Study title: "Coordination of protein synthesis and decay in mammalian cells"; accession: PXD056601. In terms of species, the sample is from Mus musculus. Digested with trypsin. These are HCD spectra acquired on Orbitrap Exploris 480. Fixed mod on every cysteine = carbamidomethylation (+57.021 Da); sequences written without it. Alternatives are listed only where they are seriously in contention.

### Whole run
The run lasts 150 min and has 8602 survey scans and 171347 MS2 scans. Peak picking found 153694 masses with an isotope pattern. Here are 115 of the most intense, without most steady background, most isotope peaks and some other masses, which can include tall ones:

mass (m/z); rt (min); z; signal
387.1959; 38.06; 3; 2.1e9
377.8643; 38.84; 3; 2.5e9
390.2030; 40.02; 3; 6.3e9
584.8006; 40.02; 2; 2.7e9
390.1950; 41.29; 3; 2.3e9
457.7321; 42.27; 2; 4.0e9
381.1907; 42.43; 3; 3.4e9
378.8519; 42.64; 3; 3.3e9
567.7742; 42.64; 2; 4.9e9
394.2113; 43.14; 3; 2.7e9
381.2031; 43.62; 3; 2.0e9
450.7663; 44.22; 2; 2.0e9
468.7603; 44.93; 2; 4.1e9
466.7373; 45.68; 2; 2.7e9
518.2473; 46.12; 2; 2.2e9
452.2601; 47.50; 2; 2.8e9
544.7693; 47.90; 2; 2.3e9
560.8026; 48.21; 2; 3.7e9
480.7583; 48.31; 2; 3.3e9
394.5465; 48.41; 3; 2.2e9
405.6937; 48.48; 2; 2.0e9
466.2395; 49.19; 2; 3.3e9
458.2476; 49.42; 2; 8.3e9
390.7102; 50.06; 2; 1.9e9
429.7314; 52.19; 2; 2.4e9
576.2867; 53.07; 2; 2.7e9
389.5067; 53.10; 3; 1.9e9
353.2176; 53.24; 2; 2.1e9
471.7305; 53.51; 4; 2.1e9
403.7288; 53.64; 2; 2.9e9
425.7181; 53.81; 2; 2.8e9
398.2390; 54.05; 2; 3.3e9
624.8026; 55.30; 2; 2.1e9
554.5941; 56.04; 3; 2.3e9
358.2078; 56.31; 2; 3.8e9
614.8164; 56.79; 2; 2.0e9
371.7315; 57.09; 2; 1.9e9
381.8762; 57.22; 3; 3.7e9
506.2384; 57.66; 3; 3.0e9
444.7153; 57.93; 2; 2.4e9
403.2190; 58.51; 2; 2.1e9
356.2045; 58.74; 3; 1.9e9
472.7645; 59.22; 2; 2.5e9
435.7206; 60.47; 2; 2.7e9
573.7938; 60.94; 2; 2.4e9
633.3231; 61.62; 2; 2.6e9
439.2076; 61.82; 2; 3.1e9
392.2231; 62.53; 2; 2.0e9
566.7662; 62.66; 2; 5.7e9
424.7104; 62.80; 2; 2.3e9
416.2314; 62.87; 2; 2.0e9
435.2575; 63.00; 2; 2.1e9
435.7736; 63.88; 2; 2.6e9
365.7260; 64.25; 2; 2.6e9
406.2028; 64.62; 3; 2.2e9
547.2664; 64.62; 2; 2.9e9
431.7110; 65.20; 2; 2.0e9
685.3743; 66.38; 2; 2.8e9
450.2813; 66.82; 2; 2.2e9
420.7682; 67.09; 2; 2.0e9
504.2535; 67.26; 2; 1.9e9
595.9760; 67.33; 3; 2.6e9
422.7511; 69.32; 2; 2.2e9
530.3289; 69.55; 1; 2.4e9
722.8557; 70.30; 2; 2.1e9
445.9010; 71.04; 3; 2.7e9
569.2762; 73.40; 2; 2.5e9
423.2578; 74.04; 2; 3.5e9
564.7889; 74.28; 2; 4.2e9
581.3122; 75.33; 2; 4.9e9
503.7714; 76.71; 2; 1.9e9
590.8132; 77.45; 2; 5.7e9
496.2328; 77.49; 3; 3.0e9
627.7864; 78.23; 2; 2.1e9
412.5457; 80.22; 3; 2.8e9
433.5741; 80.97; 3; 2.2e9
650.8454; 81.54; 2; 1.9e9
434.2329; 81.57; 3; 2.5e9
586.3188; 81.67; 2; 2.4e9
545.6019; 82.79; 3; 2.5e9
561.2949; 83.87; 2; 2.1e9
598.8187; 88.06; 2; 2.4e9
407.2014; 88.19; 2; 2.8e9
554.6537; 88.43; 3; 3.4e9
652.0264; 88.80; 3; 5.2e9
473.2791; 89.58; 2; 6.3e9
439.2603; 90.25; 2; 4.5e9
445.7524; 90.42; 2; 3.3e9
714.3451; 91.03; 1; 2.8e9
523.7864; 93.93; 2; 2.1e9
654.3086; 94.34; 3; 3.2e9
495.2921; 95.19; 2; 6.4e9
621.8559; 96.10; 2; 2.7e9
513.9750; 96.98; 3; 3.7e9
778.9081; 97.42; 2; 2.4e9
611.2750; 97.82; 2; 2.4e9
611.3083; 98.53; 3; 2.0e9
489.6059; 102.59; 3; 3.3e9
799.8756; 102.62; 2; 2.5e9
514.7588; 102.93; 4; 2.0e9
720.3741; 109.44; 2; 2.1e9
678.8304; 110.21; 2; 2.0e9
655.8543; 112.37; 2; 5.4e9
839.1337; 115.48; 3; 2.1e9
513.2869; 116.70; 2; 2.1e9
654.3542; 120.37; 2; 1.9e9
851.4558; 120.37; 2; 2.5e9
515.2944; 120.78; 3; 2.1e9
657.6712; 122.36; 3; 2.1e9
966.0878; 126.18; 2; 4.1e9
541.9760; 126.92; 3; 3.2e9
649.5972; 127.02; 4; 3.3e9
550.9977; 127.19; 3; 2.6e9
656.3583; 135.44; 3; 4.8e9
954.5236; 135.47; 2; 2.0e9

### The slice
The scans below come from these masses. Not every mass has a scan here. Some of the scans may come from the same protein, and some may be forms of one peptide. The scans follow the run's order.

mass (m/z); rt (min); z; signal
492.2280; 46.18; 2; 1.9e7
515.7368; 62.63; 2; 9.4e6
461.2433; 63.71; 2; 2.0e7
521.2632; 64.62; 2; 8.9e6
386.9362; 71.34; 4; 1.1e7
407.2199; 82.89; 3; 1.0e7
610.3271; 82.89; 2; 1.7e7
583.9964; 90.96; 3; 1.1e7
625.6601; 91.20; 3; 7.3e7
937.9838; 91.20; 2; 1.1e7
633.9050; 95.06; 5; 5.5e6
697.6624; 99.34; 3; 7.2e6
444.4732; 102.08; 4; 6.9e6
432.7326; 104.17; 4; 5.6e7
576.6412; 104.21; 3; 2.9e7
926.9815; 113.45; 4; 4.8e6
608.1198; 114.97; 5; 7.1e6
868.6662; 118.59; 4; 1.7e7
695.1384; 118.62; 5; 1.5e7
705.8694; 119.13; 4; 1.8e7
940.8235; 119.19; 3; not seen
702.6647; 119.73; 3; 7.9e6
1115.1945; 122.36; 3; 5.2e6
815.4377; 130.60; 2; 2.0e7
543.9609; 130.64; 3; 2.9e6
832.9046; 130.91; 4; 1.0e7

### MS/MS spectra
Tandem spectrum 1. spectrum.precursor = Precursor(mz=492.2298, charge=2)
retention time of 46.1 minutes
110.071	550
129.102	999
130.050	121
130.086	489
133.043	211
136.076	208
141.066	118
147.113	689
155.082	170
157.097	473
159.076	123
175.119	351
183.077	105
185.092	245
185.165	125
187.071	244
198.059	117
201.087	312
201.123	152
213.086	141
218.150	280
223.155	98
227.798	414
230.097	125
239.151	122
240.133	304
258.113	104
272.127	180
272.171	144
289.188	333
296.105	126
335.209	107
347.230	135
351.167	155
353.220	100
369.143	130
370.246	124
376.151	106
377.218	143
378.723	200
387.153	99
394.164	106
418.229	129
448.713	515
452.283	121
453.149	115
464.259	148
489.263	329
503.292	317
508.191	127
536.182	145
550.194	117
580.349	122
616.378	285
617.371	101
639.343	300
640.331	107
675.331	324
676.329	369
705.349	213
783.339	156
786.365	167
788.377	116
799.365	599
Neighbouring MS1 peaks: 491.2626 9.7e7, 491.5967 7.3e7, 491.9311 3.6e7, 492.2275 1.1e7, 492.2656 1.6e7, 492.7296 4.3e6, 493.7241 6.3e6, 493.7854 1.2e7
Peak labels: y1 = 147.113 | y3 = 347.230 | y5 = 639.343 | y6 = 799.365 | y7++ = 448.713 | b2 = 185.092 | b4 = 508.191 | y1-H2O = 129.102 | y1-NH3 = 130.086 | a2 = 157.097 | internal YET-H2O = 376.151 | internal YET = 394.164 | internal PCYE = 550.194 | imm C(cam) = 133.043 | imm Y = 136.076
Rank 1: SPCYETVK
Estimated confidence: 0.99
Probable co-eluting peptide: QKIVQAEGEAEAAK (3+, m/z 491.26): y2 = 218.150 | y3 = 289.188 | b3 = 370.246 | y4 = 418.229 | y7 = 675.331

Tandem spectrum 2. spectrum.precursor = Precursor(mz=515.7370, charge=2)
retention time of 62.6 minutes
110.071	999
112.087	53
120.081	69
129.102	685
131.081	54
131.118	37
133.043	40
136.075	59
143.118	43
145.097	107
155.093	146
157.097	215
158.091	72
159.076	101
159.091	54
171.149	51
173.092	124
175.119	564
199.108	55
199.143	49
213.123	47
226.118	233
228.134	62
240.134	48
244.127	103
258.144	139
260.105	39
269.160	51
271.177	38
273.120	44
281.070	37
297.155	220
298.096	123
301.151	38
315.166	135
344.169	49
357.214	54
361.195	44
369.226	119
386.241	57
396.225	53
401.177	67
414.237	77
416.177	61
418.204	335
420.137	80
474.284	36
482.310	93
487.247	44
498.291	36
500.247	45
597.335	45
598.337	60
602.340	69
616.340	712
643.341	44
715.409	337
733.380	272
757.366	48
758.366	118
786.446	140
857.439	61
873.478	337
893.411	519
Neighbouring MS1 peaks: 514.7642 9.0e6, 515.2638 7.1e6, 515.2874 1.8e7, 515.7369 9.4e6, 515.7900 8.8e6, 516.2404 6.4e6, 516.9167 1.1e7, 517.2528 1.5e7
Peak labels: y1 = 175.119 | y2 = 361.195 | y3 = 474.284 | y4 = 602.340 | y5 = 733.380 | y6 = 893.411 | b2 = 298.096 | y1-NH3 = 158.091 | y2-NH3 = 344.169 | internal CMQ = 420.137 | imm H = 110.071 | imm R-NH3 = 112.087 | imm C(cam) = 133.043 | imm W = 159.091
Rank 1: HCMQLWR
Estimated confidence: 0.99
Probable co-eluting peptide: TAVCDIPPR (2+, m/z 514.76): b2 = 173.092 | y3 = 369.226 | y4 = 482.310 | y5 = 597.335 | y6 = 757.366

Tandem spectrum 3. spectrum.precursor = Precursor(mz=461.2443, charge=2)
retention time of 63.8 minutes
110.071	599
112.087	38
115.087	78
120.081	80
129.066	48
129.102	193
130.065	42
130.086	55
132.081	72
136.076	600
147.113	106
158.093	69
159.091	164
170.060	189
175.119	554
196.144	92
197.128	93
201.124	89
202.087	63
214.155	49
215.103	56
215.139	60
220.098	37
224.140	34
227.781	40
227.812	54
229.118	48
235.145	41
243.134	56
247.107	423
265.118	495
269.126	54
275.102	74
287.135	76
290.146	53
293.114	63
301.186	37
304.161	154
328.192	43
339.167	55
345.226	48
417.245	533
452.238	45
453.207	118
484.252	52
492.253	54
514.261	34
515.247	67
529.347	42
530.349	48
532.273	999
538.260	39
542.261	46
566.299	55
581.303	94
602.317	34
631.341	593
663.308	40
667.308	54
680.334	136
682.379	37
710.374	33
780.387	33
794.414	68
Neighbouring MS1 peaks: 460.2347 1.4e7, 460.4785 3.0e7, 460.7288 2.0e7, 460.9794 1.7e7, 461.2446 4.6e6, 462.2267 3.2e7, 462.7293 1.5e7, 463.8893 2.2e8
Peak labels: y1 = 175.119 | y2 = 290.146 | y3 = 453.207 | y4 = 566.299 | y5 = 680.334 | y1-NH3 = 158.093 | y5-NH3 = 663.308 | b2-H2O = 224.140 | b3-NH3 = 339.167 | a2 = 214.155 | a3 = 328.192 | prec-H2O++ = 452.238 | imm R-NH3 = 112.087 | imm Y = 136.076
Rank 1: QLNLYDR
Estimated confidence: 0.99

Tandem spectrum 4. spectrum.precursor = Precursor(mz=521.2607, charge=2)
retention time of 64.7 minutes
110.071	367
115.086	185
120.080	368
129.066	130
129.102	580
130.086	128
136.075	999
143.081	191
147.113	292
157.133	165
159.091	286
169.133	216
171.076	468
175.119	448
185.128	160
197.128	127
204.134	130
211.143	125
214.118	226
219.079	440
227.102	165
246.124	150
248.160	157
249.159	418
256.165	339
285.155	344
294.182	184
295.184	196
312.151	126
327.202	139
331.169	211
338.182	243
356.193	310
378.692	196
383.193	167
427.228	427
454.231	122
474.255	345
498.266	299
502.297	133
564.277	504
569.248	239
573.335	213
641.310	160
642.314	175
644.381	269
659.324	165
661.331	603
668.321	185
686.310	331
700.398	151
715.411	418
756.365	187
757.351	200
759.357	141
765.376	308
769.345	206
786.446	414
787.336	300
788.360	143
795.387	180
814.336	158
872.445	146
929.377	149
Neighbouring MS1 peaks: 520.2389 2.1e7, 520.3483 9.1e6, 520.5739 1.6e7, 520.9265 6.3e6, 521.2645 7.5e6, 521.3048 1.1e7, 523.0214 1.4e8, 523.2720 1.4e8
Peak labels: y1 = 147.113 | y2 = 204.134 | y4 = 454.231 | y6 = 668.321 | y7 = 765.376 | y7++ = 383.193 | y1-H2O = 129.102 | y1-NH3 = 130.086 | b3-H2O = 356.193 | a2 = 249.159 | imm Y = 136.075
Rank 1: YIPVDSYGK
Estimated confidence: 0.85
Alternative assignments: none of these (prob. 0.15)
Probable co-eluting peptide: AAIAAAAAAAAAK (2+, m/z 521.30): b2 = 143.081 | b3 = 256.165 | b4 = 327.202 | y6 = 502.297 | y7 = 573.335 | y9 = 715.411 | y10 = 786.446

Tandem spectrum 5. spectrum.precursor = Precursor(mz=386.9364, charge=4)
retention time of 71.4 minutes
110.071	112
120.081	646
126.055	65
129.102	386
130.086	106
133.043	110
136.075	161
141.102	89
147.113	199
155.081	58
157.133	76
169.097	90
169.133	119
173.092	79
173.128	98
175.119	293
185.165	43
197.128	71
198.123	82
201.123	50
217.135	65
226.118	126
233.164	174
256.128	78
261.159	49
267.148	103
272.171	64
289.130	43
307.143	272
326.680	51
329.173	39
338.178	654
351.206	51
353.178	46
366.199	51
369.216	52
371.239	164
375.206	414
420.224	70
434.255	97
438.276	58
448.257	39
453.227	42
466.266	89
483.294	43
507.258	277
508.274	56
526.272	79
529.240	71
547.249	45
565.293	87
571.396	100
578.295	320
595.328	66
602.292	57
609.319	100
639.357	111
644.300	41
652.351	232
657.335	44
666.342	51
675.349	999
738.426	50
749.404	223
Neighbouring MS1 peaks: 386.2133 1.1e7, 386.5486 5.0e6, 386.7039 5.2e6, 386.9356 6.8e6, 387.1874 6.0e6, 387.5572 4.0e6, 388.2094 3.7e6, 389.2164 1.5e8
Peak labels: y1 = 175.119 | y3 = 434.255 | y4 = 565.293 | y5 = 666.342 | y8++ = 529.240 | a2 = 217.135 | imm F = 120.081
Rank 1: MLDKEDFTMMKR
Estimated confidence: 0.90
Probable co-eluting peptide: IFFPGSHPVR (3+, m/z 386.21): b2 = 261.159 | y3 = 371.239 | y5 = 595.328 | y6 = 652.351 | y7 = 749.404

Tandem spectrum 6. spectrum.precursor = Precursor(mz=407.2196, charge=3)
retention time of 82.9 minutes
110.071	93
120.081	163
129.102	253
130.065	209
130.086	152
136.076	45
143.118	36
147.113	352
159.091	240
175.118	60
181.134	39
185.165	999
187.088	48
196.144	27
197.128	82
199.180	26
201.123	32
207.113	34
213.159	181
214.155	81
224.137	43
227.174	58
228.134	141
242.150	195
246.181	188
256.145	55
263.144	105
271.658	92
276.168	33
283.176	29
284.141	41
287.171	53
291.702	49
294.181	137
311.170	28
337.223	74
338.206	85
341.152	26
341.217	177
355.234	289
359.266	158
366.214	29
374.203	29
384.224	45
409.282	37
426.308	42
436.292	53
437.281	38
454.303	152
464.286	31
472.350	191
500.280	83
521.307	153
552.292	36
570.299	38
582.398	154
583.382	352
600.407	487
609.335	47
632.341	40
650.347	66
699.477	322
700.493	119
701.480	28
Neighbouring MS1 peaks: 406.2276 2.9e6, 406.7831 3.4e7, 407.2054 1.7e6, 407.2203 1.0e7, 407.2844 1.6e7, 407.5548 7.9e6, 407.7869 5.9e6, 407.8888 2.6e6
Peak labels: y1 = 147.113 | y2 = 294.181 | y4 = 464.286 | y5 = 521.307 | y6 = 650.347 | b3 = 287.171 | b4 = 384.224 | b5 = 570.299 | y1-H2O = 129.102 | y1-NH3 = 130.086 | y2-H2O = 276.168 | y6-H2O = 632.341 | b4-H2O = 366.214 | b5-H2O = 552.292 | internal GGL = 228.134 | imm F = 120.081 | imm W = 159.091
Rank 1: KGTPWEGGLFK
Estimated confidence: 0.99

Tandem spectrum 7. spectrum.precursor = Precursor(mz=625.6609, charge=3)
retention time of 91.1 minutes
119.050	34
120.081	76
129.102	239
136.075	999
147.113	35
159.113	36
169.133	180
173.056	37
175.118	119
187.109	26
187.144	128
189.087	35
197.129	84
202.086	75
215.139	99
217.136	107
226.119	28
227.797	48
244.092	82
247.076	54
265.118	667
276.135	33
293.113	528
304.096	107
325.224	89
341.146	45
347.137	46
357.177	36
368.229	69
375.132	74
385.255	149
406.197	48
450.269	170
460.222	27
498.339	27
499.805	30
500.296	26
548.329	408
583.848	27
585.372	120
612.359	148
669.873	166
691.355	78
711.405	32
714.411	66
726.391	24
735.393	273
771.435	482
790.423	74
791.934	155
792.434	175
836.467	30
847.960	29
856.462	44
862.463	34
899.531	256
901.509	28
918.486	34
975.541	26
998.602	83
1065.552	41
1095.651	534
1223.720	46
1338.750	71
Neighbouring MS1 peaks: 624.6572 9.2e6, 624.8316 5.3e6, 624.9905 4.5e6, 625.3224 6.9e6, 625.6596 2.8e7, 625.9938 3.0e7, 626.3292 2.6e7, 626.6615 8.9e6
Peak labels: y1 = 175.118 | y3 = 385.255 | y4 = 498.339 | y5 = 585.372 | y6 = 714.411 | y7 = 771.435 | y8 = 899.531 | y8++ = 450.269 | y9 = 998.602 | y9++ = 499.805 | y10 = 1095.651 | y10++ = 548.329 | y11++ = 583.848 | y12 = 1223.720 | y12++ = 612.359 | y13++ = 669.873 | y14++ = 735.393 | y15++ = 791.934 | y16++ = 856.462 | b2 = 293.113 | b3 = 406.197 | y3-NH3 = 368.229 | y14-H2O++ = 726.391 | a2 = 265.118 | internal PV-CO = 169.133 | internal DG = 173.056 | internal PV = 197.129 | internal GAP = 226.119 | internal DGA = 244.092 | internal MD = 247.076 | internal MDG = 304.096 | internal PVK = 325.224 | internal DGAP = 341.146 | internal MDGA = 375.132 | imm Y = 136.075 | y15++ 13C = 792.434
Rank 1: YEIMDGAPVKGESIPIR
Estimated confidence: 0.99

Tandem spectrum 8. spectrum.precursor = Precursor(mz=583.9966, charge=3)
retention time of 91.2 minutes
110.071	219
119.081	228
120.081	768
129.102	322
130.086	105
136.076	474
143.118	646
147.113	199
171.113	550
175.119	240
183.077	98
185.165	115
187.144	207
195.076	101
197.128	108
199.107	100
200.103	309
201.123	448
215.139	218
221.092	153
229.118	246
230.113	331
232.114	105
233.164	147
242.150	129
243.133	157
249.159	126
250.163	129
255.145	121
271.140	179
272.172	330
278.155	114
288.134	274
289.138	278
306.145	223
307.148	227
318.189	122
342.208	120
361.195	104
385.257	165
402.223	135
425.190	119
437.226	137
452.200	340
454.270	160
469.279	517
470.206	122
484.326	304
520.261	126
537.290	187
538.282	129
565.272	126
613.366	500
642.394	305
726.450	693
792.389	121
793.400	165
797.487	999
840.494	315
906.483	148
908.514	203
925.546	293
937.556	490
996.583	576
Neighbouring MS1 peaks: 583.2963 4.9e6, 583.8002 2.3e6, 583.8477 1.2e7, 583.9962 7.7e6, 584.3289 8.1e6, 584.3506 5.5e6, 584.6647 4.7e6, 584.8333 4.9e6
Peak labels: y1 = 175.119 | y5 = 642.394 | y7 = 840.494 | y8++ = 469.279 | b2 = 230.113
Rank 1: TQVELLEPPTPELKR
Estimated confidence: 0.90
Probable co-eluting peptide: AVAQALEVIPR (2+, m/z 583.85): b2 = 171.113 | b3 = 242.150 | y2 = 272.172 | y3 = 385.257 | y4 = 484.326 | y5 = 613.366 | y6 = 726.450 | y7 = 797.487 | y8 = 925.546 | y9 = 996.583

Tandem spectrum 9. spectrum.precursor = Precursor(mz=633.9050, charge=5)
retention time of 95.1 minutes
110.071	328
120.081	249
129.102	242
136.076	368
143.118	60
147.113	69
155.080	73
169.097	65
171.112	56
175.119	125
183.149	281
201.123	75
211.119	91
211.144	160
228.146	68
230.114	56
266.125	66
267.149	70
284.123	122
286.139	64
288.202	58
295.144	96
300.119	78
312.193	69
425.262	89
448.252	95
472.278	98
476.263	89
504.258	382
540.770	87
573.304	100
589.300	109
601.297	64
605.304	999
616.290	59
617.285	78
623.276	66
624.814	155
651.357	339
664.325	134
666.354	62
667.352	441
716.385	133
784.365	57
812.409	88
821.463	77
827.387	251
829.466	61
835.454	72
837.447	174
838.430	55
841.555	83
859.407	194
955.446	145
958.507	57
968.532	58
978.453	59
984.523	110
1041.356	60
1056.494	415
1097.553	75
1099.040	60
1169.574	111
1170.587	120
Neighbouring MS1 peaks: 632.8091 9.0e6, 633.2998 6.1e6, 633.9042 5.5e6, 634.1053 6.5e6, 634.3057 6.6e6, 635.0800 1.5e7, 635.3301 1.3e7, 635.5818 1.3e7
Peak labels: y1 = 175.119 | y2 = 288.202 | y3 = 425.262 | y6 = 716.385 | y7 = 829.466 | y8 = 958.507 | y13++ = 784.365 | b2 = 266.125 | b5 = 623.276 | b9++ = 540.770 | imm H = 110.071 | imm F = 120.081 | imm Y = 136.076
Rank 1: HQELDTLKDLYNQDDNHQELGSFHIR
Estimated confidence: 0.90

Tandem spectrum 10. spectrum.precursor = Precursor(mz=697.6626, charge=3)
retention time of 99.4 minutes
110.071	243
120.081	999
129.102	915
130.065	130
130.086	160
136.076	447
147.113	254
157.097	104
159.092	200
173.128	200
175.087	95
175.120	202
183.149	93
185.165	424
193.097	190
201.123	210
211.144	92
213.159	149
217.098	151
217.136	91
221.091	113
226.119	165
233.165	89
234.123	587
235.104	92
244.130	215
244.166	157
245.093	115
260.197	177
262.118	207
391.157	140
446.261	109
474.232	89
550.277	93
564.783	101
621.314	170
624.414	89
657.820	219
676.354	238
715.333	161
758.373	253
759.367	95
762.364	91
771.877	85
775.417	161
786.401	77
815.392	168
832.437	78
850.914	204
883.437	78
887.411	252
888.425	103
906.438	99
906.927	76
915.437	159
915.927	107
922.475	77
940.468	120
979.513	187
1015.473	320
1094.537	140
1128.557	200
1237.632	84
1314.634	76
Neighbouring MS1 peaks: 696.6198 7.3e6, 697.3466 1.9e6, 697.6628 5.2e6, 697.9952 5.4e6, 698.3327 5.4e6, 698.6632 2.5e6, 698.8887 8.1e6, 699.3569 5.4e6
Peak labels: y1 = 175.120 | y4 = 474.232 | b2 = 221.091 | a2 = 193.097 | imm H = 110.071 | imm Y = 136.076
Rank 1: GYAPLLYLQSHCDVPSDR
Estimated confidence: 0.55
Alternative assignments: none of these (prob. 0.45)

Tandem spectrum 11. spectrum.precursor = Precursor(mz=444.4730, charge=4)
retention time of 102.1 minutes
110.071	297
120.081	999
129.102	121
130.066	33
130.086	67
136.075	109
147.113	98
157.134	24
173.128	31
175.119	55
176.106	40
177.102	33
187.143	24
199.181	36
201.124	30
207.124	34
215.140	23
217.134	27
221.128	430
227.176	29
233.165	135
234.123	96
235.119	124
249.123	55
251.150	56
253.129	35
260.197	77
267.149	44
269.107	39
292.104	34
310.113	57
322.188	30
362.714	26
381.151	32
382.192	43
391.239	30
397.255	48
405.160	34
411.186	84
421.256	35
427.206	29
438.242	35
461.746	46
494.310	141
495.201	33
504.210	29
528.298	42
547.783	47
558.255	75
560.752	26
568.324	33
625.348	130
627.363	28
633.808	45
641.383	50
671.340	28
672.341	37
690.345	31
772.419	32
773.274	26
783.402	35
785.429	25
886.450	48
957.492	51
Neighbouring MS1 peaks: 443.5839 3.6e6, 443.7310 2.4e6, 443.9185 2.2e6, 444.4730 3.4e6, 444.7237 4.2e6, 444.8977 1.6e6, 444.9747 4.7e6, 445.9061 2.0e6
Peak labels: y1 = 147.113 | y2 = 260.197 | y3 = 397.255 | y4 = 494.310 | y5 = 641.383 | y6 = 772.419 | y7 = 886.450 | y8 = 957.492 | y9++ = 547.783 | y11++ = 633.808 | y12++ = 690.345 | b2 = 249.123 | y1-H2O = 129.102 | y1-NH3 = 130.086 | a2 = 221.128 | internal PH-CO = 207.124 | internal PH = 235.119 | internal HL = 251.150 | internal GDH = 310.113 | internal GDHA = 381.151 | imm H = 110.071 | imm F = 120.081
Rank 1: TFFIGDHANMFPHLK
Estimated confidence: 0.99

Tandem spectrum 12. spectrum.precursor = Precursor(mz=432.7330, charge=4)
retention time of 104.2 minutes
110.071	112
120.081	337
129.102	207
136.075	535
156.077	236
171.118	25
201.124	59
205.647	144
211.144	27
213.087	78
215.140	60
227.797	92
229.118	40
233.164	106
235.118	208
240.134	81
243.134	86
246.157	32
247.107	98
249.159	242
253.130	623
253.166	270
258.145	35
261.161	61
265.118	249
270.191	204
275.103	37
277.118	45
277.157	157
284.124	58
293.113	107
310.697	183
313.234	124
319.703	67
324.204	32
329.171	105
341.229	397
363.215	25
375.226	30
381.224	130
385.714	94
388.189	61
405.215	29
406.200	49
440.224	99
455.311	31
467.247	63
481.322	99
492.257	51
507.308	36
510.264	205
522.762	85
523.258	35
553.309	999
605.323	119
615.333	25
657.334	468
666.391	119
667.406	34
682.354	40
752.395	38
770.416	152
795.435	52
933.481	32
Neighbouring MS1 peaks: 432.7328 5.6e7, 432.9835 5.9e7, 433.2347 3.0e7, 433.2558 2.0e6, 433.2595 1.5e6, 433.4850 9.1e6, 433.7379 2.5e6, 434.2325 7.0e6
Peak labels: y1 = 156.077 | y2 = 253.130 | y3 = 381.224 | y4 = 510.264 | y5 = 657.334 | y5++ = 329.171 | y6 = 770.416 | y6++ = 385.714 | y7 = 933.481 | y7++ = 467.247 | b2 = 270.191 | b3 = 341.229 | b3++ = 171.118 | b5 = 553.309 | b5++ = 277.157 | b6 = 666.391 | b7 = 795.435 | y2-H2O = 235.118 | y3-H2O = 363.215 | y4-H2O = 492.257 | y8-H2O++ = 522.762 | y8-NH3++ = 523.258 | b2-NH3 = 253.166 | b3-NH3 = 324.204 | a3 = 313.234 | internal DL-CO = 201.124 | internal PD = 213.087 | internal LE-CO = 215.140 | internal DL = 229.118 | internal LF-CO = 233.164 | internal EK-H2O = 240.134 | internal LE = 243.134 | internal EK = 258.145 | internal LF = 261.161 | internal EY-CO = 265.118 | internal EY-H2O = 275.103 | internal FE = 277.118 | internal APD = 284.124 | internal EY = 293.113 | internal FEK = 405.215 | internal RAPD = 440.224 | imm H = 110.071 | imm F = 120.081 | imm Y = 136.075
Rank 1: LRAPDLEYLFEKPH
Estimated confidence: 0.99

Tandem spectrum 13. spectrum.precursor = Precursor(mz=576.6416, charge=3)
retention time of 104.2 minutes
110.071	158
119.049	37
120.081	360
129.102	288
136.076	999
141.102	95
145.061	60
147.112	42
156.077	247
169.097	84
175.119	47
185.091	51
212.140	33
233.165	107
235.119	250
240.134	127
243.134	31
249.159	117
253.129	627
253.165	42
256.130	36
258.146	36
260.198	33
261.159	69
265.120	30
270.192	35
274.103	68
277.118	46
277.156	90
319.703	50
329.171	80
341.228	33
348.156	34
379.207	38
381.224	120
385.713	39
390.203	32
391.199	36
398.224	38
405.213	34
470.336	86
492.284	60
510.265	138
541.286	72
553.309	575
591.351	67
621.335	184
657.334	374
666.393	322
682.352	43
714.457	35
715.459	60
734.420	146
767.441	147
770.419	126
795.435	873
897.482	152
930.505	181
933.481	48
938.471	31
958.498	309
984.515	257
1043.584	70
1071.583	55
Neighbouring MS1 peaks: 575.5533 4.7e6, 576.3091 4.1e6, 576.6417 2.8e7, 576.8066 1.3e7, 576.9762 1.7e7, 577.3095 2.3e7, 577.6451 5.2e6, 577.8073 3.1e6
The same neutral mass as scan 12, at another charge and at about the same time. The peaks in common include scan 12's y2, y3, y4, y5, y5++, y6, y6++ and y7.
Peak labels: y1 = 156.077 | y2 = 253.129 | y3 = 381.224 | y4 = 510.265 | y5 = 657.334 | y5++ = 329.171 | y6 = 770.419 | y6++ = 385.713 | y7 = 933.481 | b2 = 270.192 | b3 = 341.228 | b5 = 553.309 | b5++ = 277.156 | b6 = 666.393 | b7 = 795.435 | b7++ = 398.224 | b8 = 958.498 | b9 = 1071.583 | y2-H2O = 235.119 | b2-NH3 = 253.165 | a7 = 767.441 | a8 = 930.505 | a9 = 1043.584 | internal LF-CO = 233.165 | internal EK-H2O = 240.134 | internal LE = 243.134 | internal EK = 258.146 | internal LF = 261.159 | internal FE = 277.118 | internal LFE = 390.203 | internal FEK = 405.213 | imm H = 110.071 | imm F = 120.081 | imm Y = 136.076
Rank 1: LRAPDLEYLFEKPH
Estimated confidence: 0.99
Probable co-eluting peptide: APSYIEIFGR (2+, m/z 576.81): b2 = 169.097 | y1 = 175.119 | b3 = 256.130 | y3 = 379.207 | y5 = 621.335 | y6 = 734.420 | y7 = 897.482 | y8 = 984.515

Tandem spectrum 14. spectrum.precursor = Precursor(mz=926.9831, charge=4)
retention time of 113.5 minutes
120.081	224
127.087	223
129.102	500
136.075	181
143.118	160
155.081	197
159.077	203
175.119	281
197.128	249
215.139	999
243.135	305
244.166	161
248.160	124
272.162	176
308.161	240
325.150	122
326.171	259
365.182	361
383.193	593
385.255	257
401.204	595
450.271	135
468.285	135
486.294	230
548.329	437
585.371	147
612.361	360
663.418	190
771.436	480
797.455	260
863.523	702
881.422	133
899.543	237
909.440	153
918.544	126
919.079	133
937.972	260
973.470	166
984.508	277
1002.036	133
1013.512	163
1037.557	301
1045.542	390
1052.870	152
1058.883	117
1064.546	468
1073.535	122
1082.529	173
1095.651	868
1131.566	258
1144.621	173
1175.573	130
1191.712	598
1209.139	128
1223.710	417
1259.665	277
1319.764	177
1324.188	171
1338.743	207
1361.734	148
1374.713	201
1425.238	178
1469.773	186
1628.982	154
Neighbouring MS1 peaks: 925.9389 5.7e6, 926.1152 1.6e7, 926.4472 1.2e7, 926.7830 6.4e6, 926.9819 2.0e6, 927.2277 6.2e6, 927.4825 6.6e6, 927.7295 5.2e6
Against scan 7, this peptide measures about 1829.94 Da heavier. The peaks in common include scan 7's y5, y7, y8, y8++, y10, y10++, y12 and y12++.
Peak labels: y1 = 175.119 | y3 = 385.255 | y5 = 585.371 | y7 = 771.436 | y8 = 899.543 | y8++ = 450.271 | y10 = 1095.651 | y10++ = 548.329 | y12 = 1223.710 | y12++ = 612.361 | y13 = 1338.743 | y14 = 1469.773 | y18++ = 1002.036 | y19++ = 1037.557 | y21++ = 1144.621 | y22++ = 1209.139 | y23++ = 1259.665 | y24++ = 1324.188 | y25++ = 1374.713 | y26++ = 1425.238 | y29+++ = 1045.542 | y30+++ = 1064.546 | b2 = 243.135 | b4 = 401.204 | b3-H2O = 326.171 | b4-H2O = 383.193 | b22-NH3++ = 1175.573 | a2 = 215.139 | internal GP-CO = 127.087 | internal GP = 155.081 | internal TG = 159.077 | internal PV = 197.128 | internal ITG = 272.162 | imm Y = 136.075
Rank 1: EITGIGPSTTTETETIAKYEIMDGAPVKGESIPIR
Estimated confidence: 0.90
Probable co-eluting peptide: KPPVLQPLALPPELSVR (2+, m/z 927.56): b6 = 663.418 | y7 = 797.455 | y11 = 1191.712 | y12 = 1319.764 | y15 = 1628.982

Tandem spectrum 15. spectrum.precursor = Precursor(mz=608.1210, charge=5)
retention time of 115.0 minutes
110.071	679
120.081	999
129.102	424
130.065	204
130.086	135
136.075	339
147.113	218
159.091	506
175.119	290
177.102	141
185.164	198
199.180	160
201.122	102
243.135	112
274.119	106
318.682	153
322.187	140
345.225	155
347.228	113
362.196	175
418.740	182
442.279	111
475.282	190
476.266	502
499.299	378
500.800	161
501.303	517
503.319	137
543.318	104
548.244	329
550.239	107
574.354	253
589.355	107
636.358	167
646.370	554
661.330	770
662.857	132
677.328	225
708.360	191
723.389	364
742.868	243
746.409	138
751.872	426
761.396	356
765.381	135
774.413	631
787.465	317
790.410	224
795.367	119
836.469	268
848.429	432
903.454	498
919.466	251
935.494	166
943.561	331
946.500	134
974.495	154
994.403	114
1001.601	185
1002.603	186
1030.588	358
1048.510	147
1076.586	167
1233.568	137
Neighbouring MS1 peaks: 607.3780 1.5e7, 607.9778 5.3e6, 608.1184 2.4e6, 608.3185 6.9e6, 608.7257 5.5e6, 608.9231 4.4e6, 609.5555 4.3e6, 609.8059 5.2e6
Peak labels: y1 = 175.119 | y3 = 345.225 | y4 = 442.279 | y5 = 499.299 | y6 = 636.358 | y6++ = 318.682 | y7 = 723.389 | y7++ = 362.196 | y8 = 836.469 | y8++ = 418.740 | y9++ = 475.282 | y12++ = 662.857 | b3 = 322.187 | b12++ = 708.360 | b13++ = 751.872 | b13-H2O++ = 742.868 | b15-NH3++ = 848.429 | imm H = 110.071 | imm F = 120.081 | imm W = 159.091
Rank 1: LAHQSWALLHEESPLNNFLLSHGPGIR
Estimated confidence: 0.90
Probable co-eluting peptide: RFDEILEASDGIMVAR (3+, m/z 607.97): y4 = 476.266 | b4 = 548.244 | y6 = 646.370 | b5 = 661.330 | y7 = 761.396 | b6 = 774.413 | b7 = 903.454 | y9 = 919.466 | b8 = 974.495 | y10 = 1048.510 | b11 = 1233.568

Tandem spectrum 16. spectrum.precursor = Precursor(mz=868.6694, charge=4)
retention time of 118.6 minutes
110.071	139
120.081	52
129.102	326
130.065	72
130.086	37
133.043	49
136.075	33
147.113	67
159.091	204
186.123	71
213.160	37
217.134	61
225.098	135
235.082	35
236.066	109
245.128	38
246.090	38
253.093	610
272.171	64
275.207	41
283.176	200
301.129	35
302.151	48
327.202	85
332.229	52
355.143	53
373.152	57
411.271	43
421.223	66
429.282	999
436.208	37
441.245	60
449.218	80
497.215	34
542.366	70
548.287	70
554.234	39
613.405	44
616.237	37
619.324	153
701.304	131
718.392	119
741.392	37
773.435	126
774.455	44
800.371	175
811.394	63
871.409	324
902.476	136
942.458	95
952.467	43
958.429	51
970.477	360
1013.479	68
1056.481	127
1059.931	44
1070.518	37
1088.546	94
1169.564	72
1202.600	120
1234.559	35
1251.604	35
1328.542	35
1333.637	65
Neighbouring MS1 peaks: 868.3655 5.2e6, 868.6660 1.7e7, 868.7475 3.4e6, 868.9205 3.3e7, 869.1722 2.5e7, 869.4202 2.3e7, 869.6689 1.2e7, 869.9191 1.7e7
Peak labels: y1 = 147.113 | y2 = 275.207 | y3 = 332.229 | y4 = 429.282 | y5 = 542.366 | y6 = 613.405 | y7 = 773.435 | y8 = 902.476 | y9 = 1088.546 | y10 = 1202.600 | y11 = 1333.637 | y22++ = 1251.604 | b2 = 253.093 | b4 = 497.215 | b5 = 554.234 | b6 = 701.304 | b7 = 800.371 | b8 = 871.409 | b8++ = 436.208 | b9 = 970.477 | b19++ = 1013.479 | y1-H2O = 129.102 | y1-NH3 = 130.086 | y4-H2O = 411.271 | b2-H2O = 235.082 | b9-H2O = 952.467 | a2 = 225.098 | internal GK = 186.123 | internal PF-CO = 217.134 | internal PF = 245.128 | internal MN = 246.090 | internal PGK = 283.176 | internal NW = 301.129 | internal PFG = 302.151 | internal PTK = 327.202 | internal PTKN = 441.245 | internal PFGF = 449.218 | internal PFGFV = 548.287 | internal PDGTMN = 616.237 | internal PFGFVA = 619.324 | imm H = 110.071 | imm F = 120.081 | imm C(cam) = 133.043 | imm W = 159.091
Rank 1: DHPFGFVAVPTKNPDGTMNLMNWECAIPGKK
Estimated confidence: 0.99

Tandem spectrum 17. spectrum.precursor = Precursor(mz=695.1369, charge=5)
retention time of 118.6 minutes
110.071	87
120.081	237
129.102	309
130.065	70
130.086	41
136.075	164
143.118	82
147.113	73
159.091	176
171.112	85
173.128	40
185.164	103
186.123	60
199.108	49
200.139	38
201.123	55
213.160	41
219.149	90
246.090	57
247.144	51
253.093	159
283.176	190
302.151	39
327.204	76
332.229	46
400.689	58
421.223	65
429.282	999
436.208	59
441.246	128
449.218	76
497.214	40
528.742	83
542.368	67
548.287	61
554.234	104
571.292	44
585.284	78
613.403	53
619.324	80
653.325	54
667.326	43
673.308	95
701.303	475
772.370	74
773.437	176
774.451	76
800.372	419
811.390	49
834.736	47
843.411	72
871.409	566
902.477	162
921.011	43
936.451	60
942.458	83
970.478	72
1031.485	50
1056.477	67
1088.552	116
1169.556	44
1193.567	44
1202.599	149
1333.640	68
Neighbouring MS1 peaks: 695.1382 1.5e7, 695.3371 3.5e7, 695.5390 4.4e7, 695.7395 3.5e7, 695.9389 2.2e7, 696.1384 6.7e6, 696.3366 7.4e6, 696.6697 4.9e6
Same neutral mass as scan 16, in a different charge state and at about the same time. The peaks in common include that scan's y4, y5, y6, y7, y8, y9, y10 and y11.
Peak labels: y1 = 147.113 | y3 = 332.229 | y4 = 429.282 | y5 = 542.368 | y6 = 613.403 | y7 = 773.437 | y8 = 902.477 | y9 = 1088.552 | y10 = 1202.599 | y11 = 1333.640 | y11++ = 667.326 | y18++ = 1031.485 | y22+++ = 834.736 | b2 = 253.093 | b4 = 497.214 | b5 = 554.234 | b6 = 701.303 | b7 = 800.372 | b7++ = 400.689 | b8 = 871.409 | b8++ = 436.208 | b9 = 970.478 | y1-H2O = 129.102 | y1-NH3 = 130.086 | y13-NH3++ = 772.370 | a6 = 673.308 | a8 = 843.411 | internal VA-CO = 143.118 | internal VA = 171.112 | internal GK = 186.123 | internal PT = 199.108 | internal FV-CO = 219.149 | internal MN = 246.090 | internal FV = 247.144 | internal PGK = 283.176 | internal PFG = 302.151 | internal PTK = 327.204 | internal PTKN = 441.246 | internal PFGF = 449.218 | internal PFGFV = 548.287 | internal PFGFVA = 619.324 | internal PTKNPD = 653.325 | imm H = 110.071 | imm F = 120.081 | imm W = 159.091
Rank 1: DHPFGFVAVPTKNPDGTMNLMNWECAIPGKK
Estimated confidence: 0.99

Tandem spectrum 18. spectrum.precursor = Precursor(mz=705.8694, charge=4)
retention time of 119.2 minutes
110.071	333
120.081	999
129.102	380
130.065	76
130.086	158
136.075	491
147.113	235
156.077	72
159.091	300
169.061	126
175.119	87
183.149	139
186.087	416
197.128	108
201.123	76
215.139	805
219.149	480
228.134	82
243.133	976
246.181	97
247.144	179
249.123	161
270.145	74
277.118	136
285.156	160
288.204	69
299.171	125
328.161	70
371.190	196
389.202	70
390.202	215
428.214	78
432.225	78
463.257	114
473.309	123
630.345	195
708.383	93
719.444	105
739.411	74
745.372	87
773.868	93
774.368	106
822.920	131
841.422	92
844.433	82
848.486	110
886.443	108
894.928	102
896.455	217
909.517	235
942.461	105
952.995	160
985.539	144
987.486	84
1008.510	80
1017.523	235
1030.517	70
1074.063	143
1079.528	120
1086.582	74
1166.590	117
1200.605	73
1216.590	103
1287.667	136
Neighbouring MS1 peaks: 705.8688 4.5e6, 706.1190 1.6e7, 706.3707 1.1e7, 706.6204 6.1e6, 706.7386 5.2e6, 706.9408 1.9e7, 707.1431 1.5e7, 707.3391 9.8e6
Peak labels: y1 = 147.113 | y2 = 246.181 | y4 = 473.309 | y6 = 719.444 | y7 = 848.486 | y8 = 985.539 | y9 = 1086.582 | y11 = 1287.667 | y12++ = 708.383 | y14++ = 822.920 | y15++ = 896.455 | y16++ = 952.995 | y17++ = 1017.523 | y18++ = 1074.063 | y20++ = 1166.590 | b2 = 243.133 | b3 = 390.202 | y1-H2O = 129.102 | y1-NH3 = 130.086 | y17-H2O++ = 1008.510 | a2 = 215.139 | internal GQ = 186.087 | internal FV-CO = 219.149 | internal NL = 228.134 | internal FV = 247.144 | internal EF-CO = 249.123 | internal EF = 277.118 | internal VGQ = 285.156 | internal GQI = 299.171 | internal QIE = 371.190 | internal GQIE = 428.214 | internal FVGQ = 432.225 | imm H = 110.071 | imm F = 120.081
Rank 1: IEFVGQIELFNDKSNTHEFVNLVK
Estimated confidence: 0.99

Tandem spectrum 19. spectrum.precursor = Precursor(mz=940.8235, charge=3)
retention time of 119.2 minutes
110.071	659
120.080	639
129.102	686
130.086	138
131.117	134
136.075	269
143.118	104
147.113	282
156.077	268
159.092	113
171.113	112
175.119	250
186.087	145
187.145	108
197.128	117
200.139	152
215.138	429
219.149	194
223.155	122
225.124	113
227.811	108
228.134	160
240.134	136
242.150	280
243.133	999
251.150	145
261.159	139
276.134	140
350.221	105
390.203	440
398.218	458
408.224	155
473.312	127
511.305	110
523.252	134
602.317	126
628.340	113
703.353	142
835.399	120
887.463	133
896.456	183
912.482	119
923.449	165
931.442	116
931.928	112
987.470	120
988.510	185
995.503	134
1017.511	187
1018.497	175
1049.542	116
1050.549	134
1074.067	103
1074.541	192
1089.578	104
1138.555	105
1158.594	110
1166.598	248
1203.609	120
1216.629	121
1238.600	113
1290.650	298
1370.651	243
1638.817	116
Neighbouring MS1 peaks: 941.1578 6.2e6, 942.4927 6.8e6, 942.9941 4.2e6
The same neutral mass as scan 18, in a different charge state and at about the same time. Shared peaks include that scan's b2, b3, y1, y4, y15++, y17++, y18++ and y20++.
Peak labels: y1 = 147.113 | y4 = 473.312 | y15++ = 896.456 | y17++ = 1017.511 | y18++ = 1074.067 | y20++ = 1166.598 | b2 = 243.133 | b3 = 390.203 | b11 = 1290.650 | y1-H2O = 129.102 | y1-NH3 = 130.086 | y15-H2O++ = 887.463 | b2-H2O = 225.124 | a2 = 215.138 | imm H = 110.071 | imm F = 120.080
Rank 1: IEFVGQIELFNDKSNTHEFVNLVK
Estimated confidence: 0.90

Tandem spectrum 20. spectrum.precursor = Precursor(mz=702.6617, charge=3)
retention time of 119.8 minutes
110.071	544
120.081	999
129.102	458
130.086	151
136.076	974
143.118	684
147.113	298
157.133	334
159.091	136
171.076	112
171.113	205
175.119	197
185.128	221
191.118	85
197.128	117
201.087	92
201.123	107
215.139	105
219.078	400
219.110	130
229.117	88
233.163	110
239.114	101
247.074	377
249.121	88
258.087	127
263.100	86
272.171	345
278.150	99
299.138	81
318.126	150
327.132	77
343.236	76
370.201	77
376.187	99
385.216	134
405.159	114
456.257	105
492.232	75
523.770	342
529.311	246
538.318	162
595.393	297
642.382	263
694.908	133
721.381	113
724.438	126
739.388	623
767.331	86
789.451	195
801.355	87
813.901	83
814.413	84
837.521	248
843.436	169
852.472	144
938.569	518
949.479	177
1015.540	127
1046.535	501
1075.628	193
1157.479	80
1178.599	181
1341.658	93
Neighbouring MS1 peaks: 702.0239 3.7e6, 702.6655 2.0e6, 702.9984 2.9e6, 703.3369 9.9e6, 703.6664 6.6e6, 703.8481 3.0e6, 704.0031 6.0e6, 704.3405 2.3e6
Peak labels: y1 = 147.113 | y2 = 278.150 | y9 = 1157.479 | b2 = 185.128 | y1-H2O = 129.102 | y1-NH3 = 130.086 | b9-H2O = 1046.535 | a2 = 157.133 | internal FID = 376.187 | imm F = 120.081 | imm Y = 136.076
Rank 1: LAEFIDFLDKNDDEYMK
Estimated confidence: 0.90

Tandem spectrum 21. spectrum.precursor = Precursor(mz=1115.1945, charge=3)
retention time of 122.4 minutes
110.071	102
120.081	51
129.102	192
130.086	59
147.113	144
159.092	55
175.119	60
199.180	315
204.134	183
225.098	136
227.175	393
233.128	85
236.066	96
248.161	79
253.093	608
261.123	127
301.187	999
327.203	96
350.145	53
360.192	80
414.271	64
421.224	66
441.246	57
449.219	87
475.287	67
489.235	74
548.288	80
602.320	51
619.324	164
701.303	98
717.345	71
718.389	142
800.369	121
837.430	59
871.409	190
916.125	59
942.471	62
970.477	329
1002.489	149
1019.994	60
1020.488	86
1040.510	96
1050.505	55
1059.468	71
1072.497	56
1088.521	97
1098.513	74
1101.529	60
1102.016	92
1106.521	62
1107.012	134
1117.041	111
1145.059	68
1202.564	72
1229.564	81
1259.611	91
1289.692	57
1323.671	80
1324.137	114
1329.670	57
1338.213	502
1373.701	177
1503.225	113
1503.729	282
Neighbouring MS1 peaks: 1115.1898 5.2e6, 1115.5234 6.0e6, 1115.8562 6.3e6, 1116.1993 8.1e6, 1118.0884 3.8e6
Compared with scan 17, the neutral mass is about 128.09 Da lighter. The peaks in common include scan 17's b2, b6, b7, b8, b9 and y1. Shifted by that mass: that scan's y4 to 301.187 (y3 here), y5 to 414.271 (y4 here).
Peak labels: y1 = 147.113 | y2 = 204.134 | y3 = 301.187 | y4 = 414.271 | b2 = 253.093 | b3 = 350.145 | b6 = 701.303 | b7 = 800.369 | b8 = 871.409 | b9 = 970.477 | y1-H2O = 129.102 | y1-NH3 = 130.086 | a2 = 225.098 | internal PTK = 327.203 | internal PTKN = 441.246 | internal PFGF = 449.219 | internal PFGFV = 548.288 | internal PFGFVA = 619.324 | imm H = 110.071 | imm F = 120.081 | imm W = 159.092
Rank 1: DHPFGFVAVPTKNPDGTMNLMNWECAIPGK
Estimated confidence: 0.90

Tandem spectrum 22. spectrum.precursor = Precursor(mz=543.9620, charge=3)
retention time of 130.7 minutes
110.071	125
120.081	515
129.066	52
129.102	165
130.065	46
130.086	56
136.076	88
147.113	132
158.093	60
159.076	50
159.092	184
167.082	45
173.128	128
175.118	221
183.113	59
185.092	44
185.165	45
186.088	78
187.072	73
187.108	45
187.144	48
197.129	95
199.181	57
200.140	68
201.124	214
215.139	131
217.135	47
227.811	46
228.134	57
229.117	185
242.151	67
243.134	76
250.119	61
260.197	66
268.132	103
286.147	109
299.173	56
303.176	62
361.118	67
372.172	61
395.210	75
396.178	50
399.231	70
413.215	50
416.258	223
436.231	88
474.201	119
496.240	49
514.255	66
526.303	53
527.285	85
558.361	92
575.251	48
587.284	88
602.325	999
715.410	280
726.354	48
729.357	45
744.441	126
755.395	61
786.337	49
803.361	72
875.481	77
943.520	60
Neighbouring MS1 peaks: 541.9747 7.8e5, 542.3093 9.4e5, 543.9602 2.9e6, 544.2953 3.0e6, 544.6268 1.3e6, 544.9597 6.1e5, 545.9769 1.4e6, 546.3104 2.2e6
Peak labels: y1 = 147.113 | y2 = 260.197 | y3++ = 187.144 | y5 = 558.361 | y6 = 744.441 | y7 = 875.481 | b2 = 229.117 | b5 = 514.255 | b7 = 755.395 | y1-H2O = 129.102 | y1-NH3 = 130.086 | b5-H2O = 496.240 | a2 = 201.124 | imm W = 159.092
Rank 1: IDPSTLQMWANILK
Estimated confidence: 0.99
Probable co-eluting peptide: IDMNLTDLLGELQR (3+, m/z 544.29): y1 = 175.118 | y2 = 303.176 | y3 = 416.258 | b4 = 474.201 | b5 = 587.284 | y5 = 602.325 | y6 = 715.410 | b7 = 803.361 | y8 = 943.520

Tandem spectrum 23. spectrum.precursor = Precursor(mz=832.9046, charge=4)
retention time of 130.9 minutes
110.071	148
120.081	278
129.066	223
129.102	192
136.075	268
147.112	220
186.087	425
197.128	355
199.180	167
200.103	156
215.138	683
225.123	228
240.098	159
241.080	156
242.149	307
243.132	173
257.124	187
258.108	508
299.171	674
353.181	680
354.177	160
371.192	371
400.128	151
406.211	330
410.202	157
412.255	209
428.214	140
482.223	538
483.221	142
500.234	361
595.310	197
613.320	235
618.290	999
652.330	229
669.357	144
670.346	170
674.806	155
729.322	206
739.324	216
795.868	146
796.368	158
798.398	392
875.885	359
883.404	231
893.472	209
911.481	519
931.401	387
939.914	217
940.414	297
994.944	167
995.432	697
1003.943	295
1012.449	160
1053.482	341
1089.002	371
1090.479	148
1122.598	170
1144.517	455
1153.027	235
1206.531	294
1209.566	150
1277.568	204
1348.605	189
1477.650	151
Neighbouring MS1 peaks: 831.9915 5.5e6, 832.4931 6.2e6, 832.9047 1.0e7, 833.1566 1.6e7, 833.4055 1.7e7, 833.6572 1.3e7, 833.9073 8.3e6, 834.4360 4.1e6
Peak labels: y1 = 147.112 | y3 = 406.211 | y5 = 618.290 | y7 = 883.404 | y8 = 1012.449 | y10 = 1206.531 | y11 = 1277.568 | y12 = 1348.605 | y12++ = 674.806 | y13 = 1477.650 | y13++ = 739.324 | y14++ = 795.868 | y15++ = 875.885 | y16++ = 939.914 | y17++ = 1003.943 | y18++ = 1053.482 | y19++ = 1089.002 | y20++ = 1153.027 | y21++ = 1209.566 | b2 = 243.132 | b3 = 371.192 | b4 = 500.234 | b5 = 613.320 | b6 = 670.346 | b7 = 798.398 | b8 = 911.481 | y1-H2O = 129.102 | y6-NH3 = 729.322 | y8-NH3 = 995.432 | y16-NH3++ = 931.401 | y17-H2O++ = 994.944 | y20-NH3++ = 1144.517 | b2-H2O = 225.123 | b3-H2O = 353.181 | b4-H2O = 482.223 | b5-H2O = 595.310 | b6-H2O = 652.330 | b8-H2O = 893.472 | a2 = 215.138 | internal AG = 129.066 | internal GQ = 186.087 | internal QA = 200.103 | internal QE-H2O = 240.098 | internal IQ = 242.149 | internal QQ = 257.124 | internal QE = 258.108 | internal LGQ = 299.171 | internal LGQL = 412.255 | internal QELG = 428.214 | imm H = 110.071 | y14++ 13C = 796.368 | y16++ 13C = 940.414
Rank 1: EIQELGQLIQAVQQCIEAAGHEHQPDMQK
Estimated confidence: 0.99

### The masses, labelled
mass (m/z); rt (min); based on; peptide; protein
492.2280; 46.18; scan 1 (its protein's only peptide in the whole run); SPCYETVK; Tspan4 (rests on one peptide)
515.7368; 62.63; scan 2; HCMQLWR; Ogt
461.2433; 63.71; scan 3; QLNLYDR; Sdhaf2
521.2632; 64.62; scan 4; YIPVDSYGK; Fut11
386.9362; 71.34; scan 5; MLDKEDFTMMKR; Gys1
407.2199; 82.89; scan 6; KGTPWEGGLFK; Ube2i
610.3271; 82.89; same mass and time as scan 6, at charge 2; KGTPWEGGLFK; Ube2i
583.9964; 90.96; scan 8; TQVELLEPPTPELKR; Gys1
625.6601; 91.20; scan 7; YEIMDGAPVKGESIPIR; Vps26a
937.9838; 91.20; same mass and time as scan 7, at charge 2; YEIMDGAPVKGESIPIR; Vps26a
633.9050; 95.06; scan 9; HQELDTLKDLYNQDDNHQELGSFHIR; Vps16
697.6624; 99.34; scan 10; GYAPLLYLQSHCDVPSDR (uncertain); Fut11, if the peptide is right
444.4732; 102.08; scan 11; TFFIGDHANMFPHLK; Ogt
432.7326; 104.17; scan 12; LRAPDLEYLFEKPH; Sdhaf2
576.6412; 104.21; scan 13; LRAPDLEYLFEKPH; Sdhaf2
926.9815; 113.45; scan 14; EITGIGPSTTTETETIAKYEIMDGAPVKGESIPIR; Vps26a
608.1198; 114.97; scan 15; LAHQSWALLHEESPLNNFLLSHGPGIR; Fut11
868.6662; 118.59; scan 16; DHPFGFVAVPTKNPDGTMNLMNWECAIPGKK; Ube2i
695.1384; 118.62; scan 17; DHPFGFVAVPTKNPDGTMNLMNWECAIPGKK; Ube2i
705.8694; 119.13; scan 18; IEFVGQIELFNDKSNTHEFVNLVK; Vps26a
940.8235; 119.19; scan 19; IEFVGQIELFNDKSNTHEFVNLVK; Vps26a
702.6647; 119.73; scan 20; LAEFIDFLDKNDDEYMK; Fut11
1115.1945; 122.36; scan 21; DHPFGFVAVPTKNPDGTMNLMNWECAIPGK; Ube2i
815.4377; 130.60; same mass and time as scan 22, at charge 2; IDPSTLQMWANILK; Ogt
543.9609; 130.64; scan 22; IDPSTLQMWANILK; Ogt
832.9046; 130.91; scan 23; EIQELGQLIQAVQQCIEAAGHEHQPDMQK; Vps16

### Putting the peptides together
- Scans 2, 11 and 22: 3 peptides of UDP-N-acetylglucosamine--peptide N-acetylglucosaminyltransferase 110 kDa subunit (Ogt, Q8CGY8). These scans cover residues 43-49, 702-716 and 853-866 of its 1046 residues.
- Scans 3, 12 and 13: 2 peptides of Succinate dehydrogenase assembly factor 2, mitochondrial (Sdhaf2, Q8C6I2). These scans cover residues 99-105 and 151-164 of its 164 residues.
- Scans 4, 15 and 20: 3 peptides of GDP-fucose protein O-fucosyltransferase 4 (Fut11, Q8BHC9). These scans cover residues 133-159, 230-238 and 329-345 of its 489 residues. Scan 10 may belong here too.
- Scans 5 and 8: 2 peptides of Glycogen [starch] synthase, muscle (Gys1, Q9Z1E4). These scans cover residues 75-89 and 419-430 of its 738 residues.
- Scans 6, 16, 17 and 21: 3 peptides of SUMO-conjugating enzyme UBC9 (Ube2i, P63280). These scans cover residues 19-59 of its 158 residues.
- Scans 7, 14, 18 and 19: 3 peptides of Vacuolar protein sorting-associated protein 26A (Vps26a, P40336). These scans cover residues 70-93 and 215-249 of its 327 residues.
- Scans 9 and 23: 2 peptides of Vacuolar protein sorting-associated protein 16 homolog (Vps16, Q920Q4). These scans cover residues 369-397 and 610-635 of its 839 residues.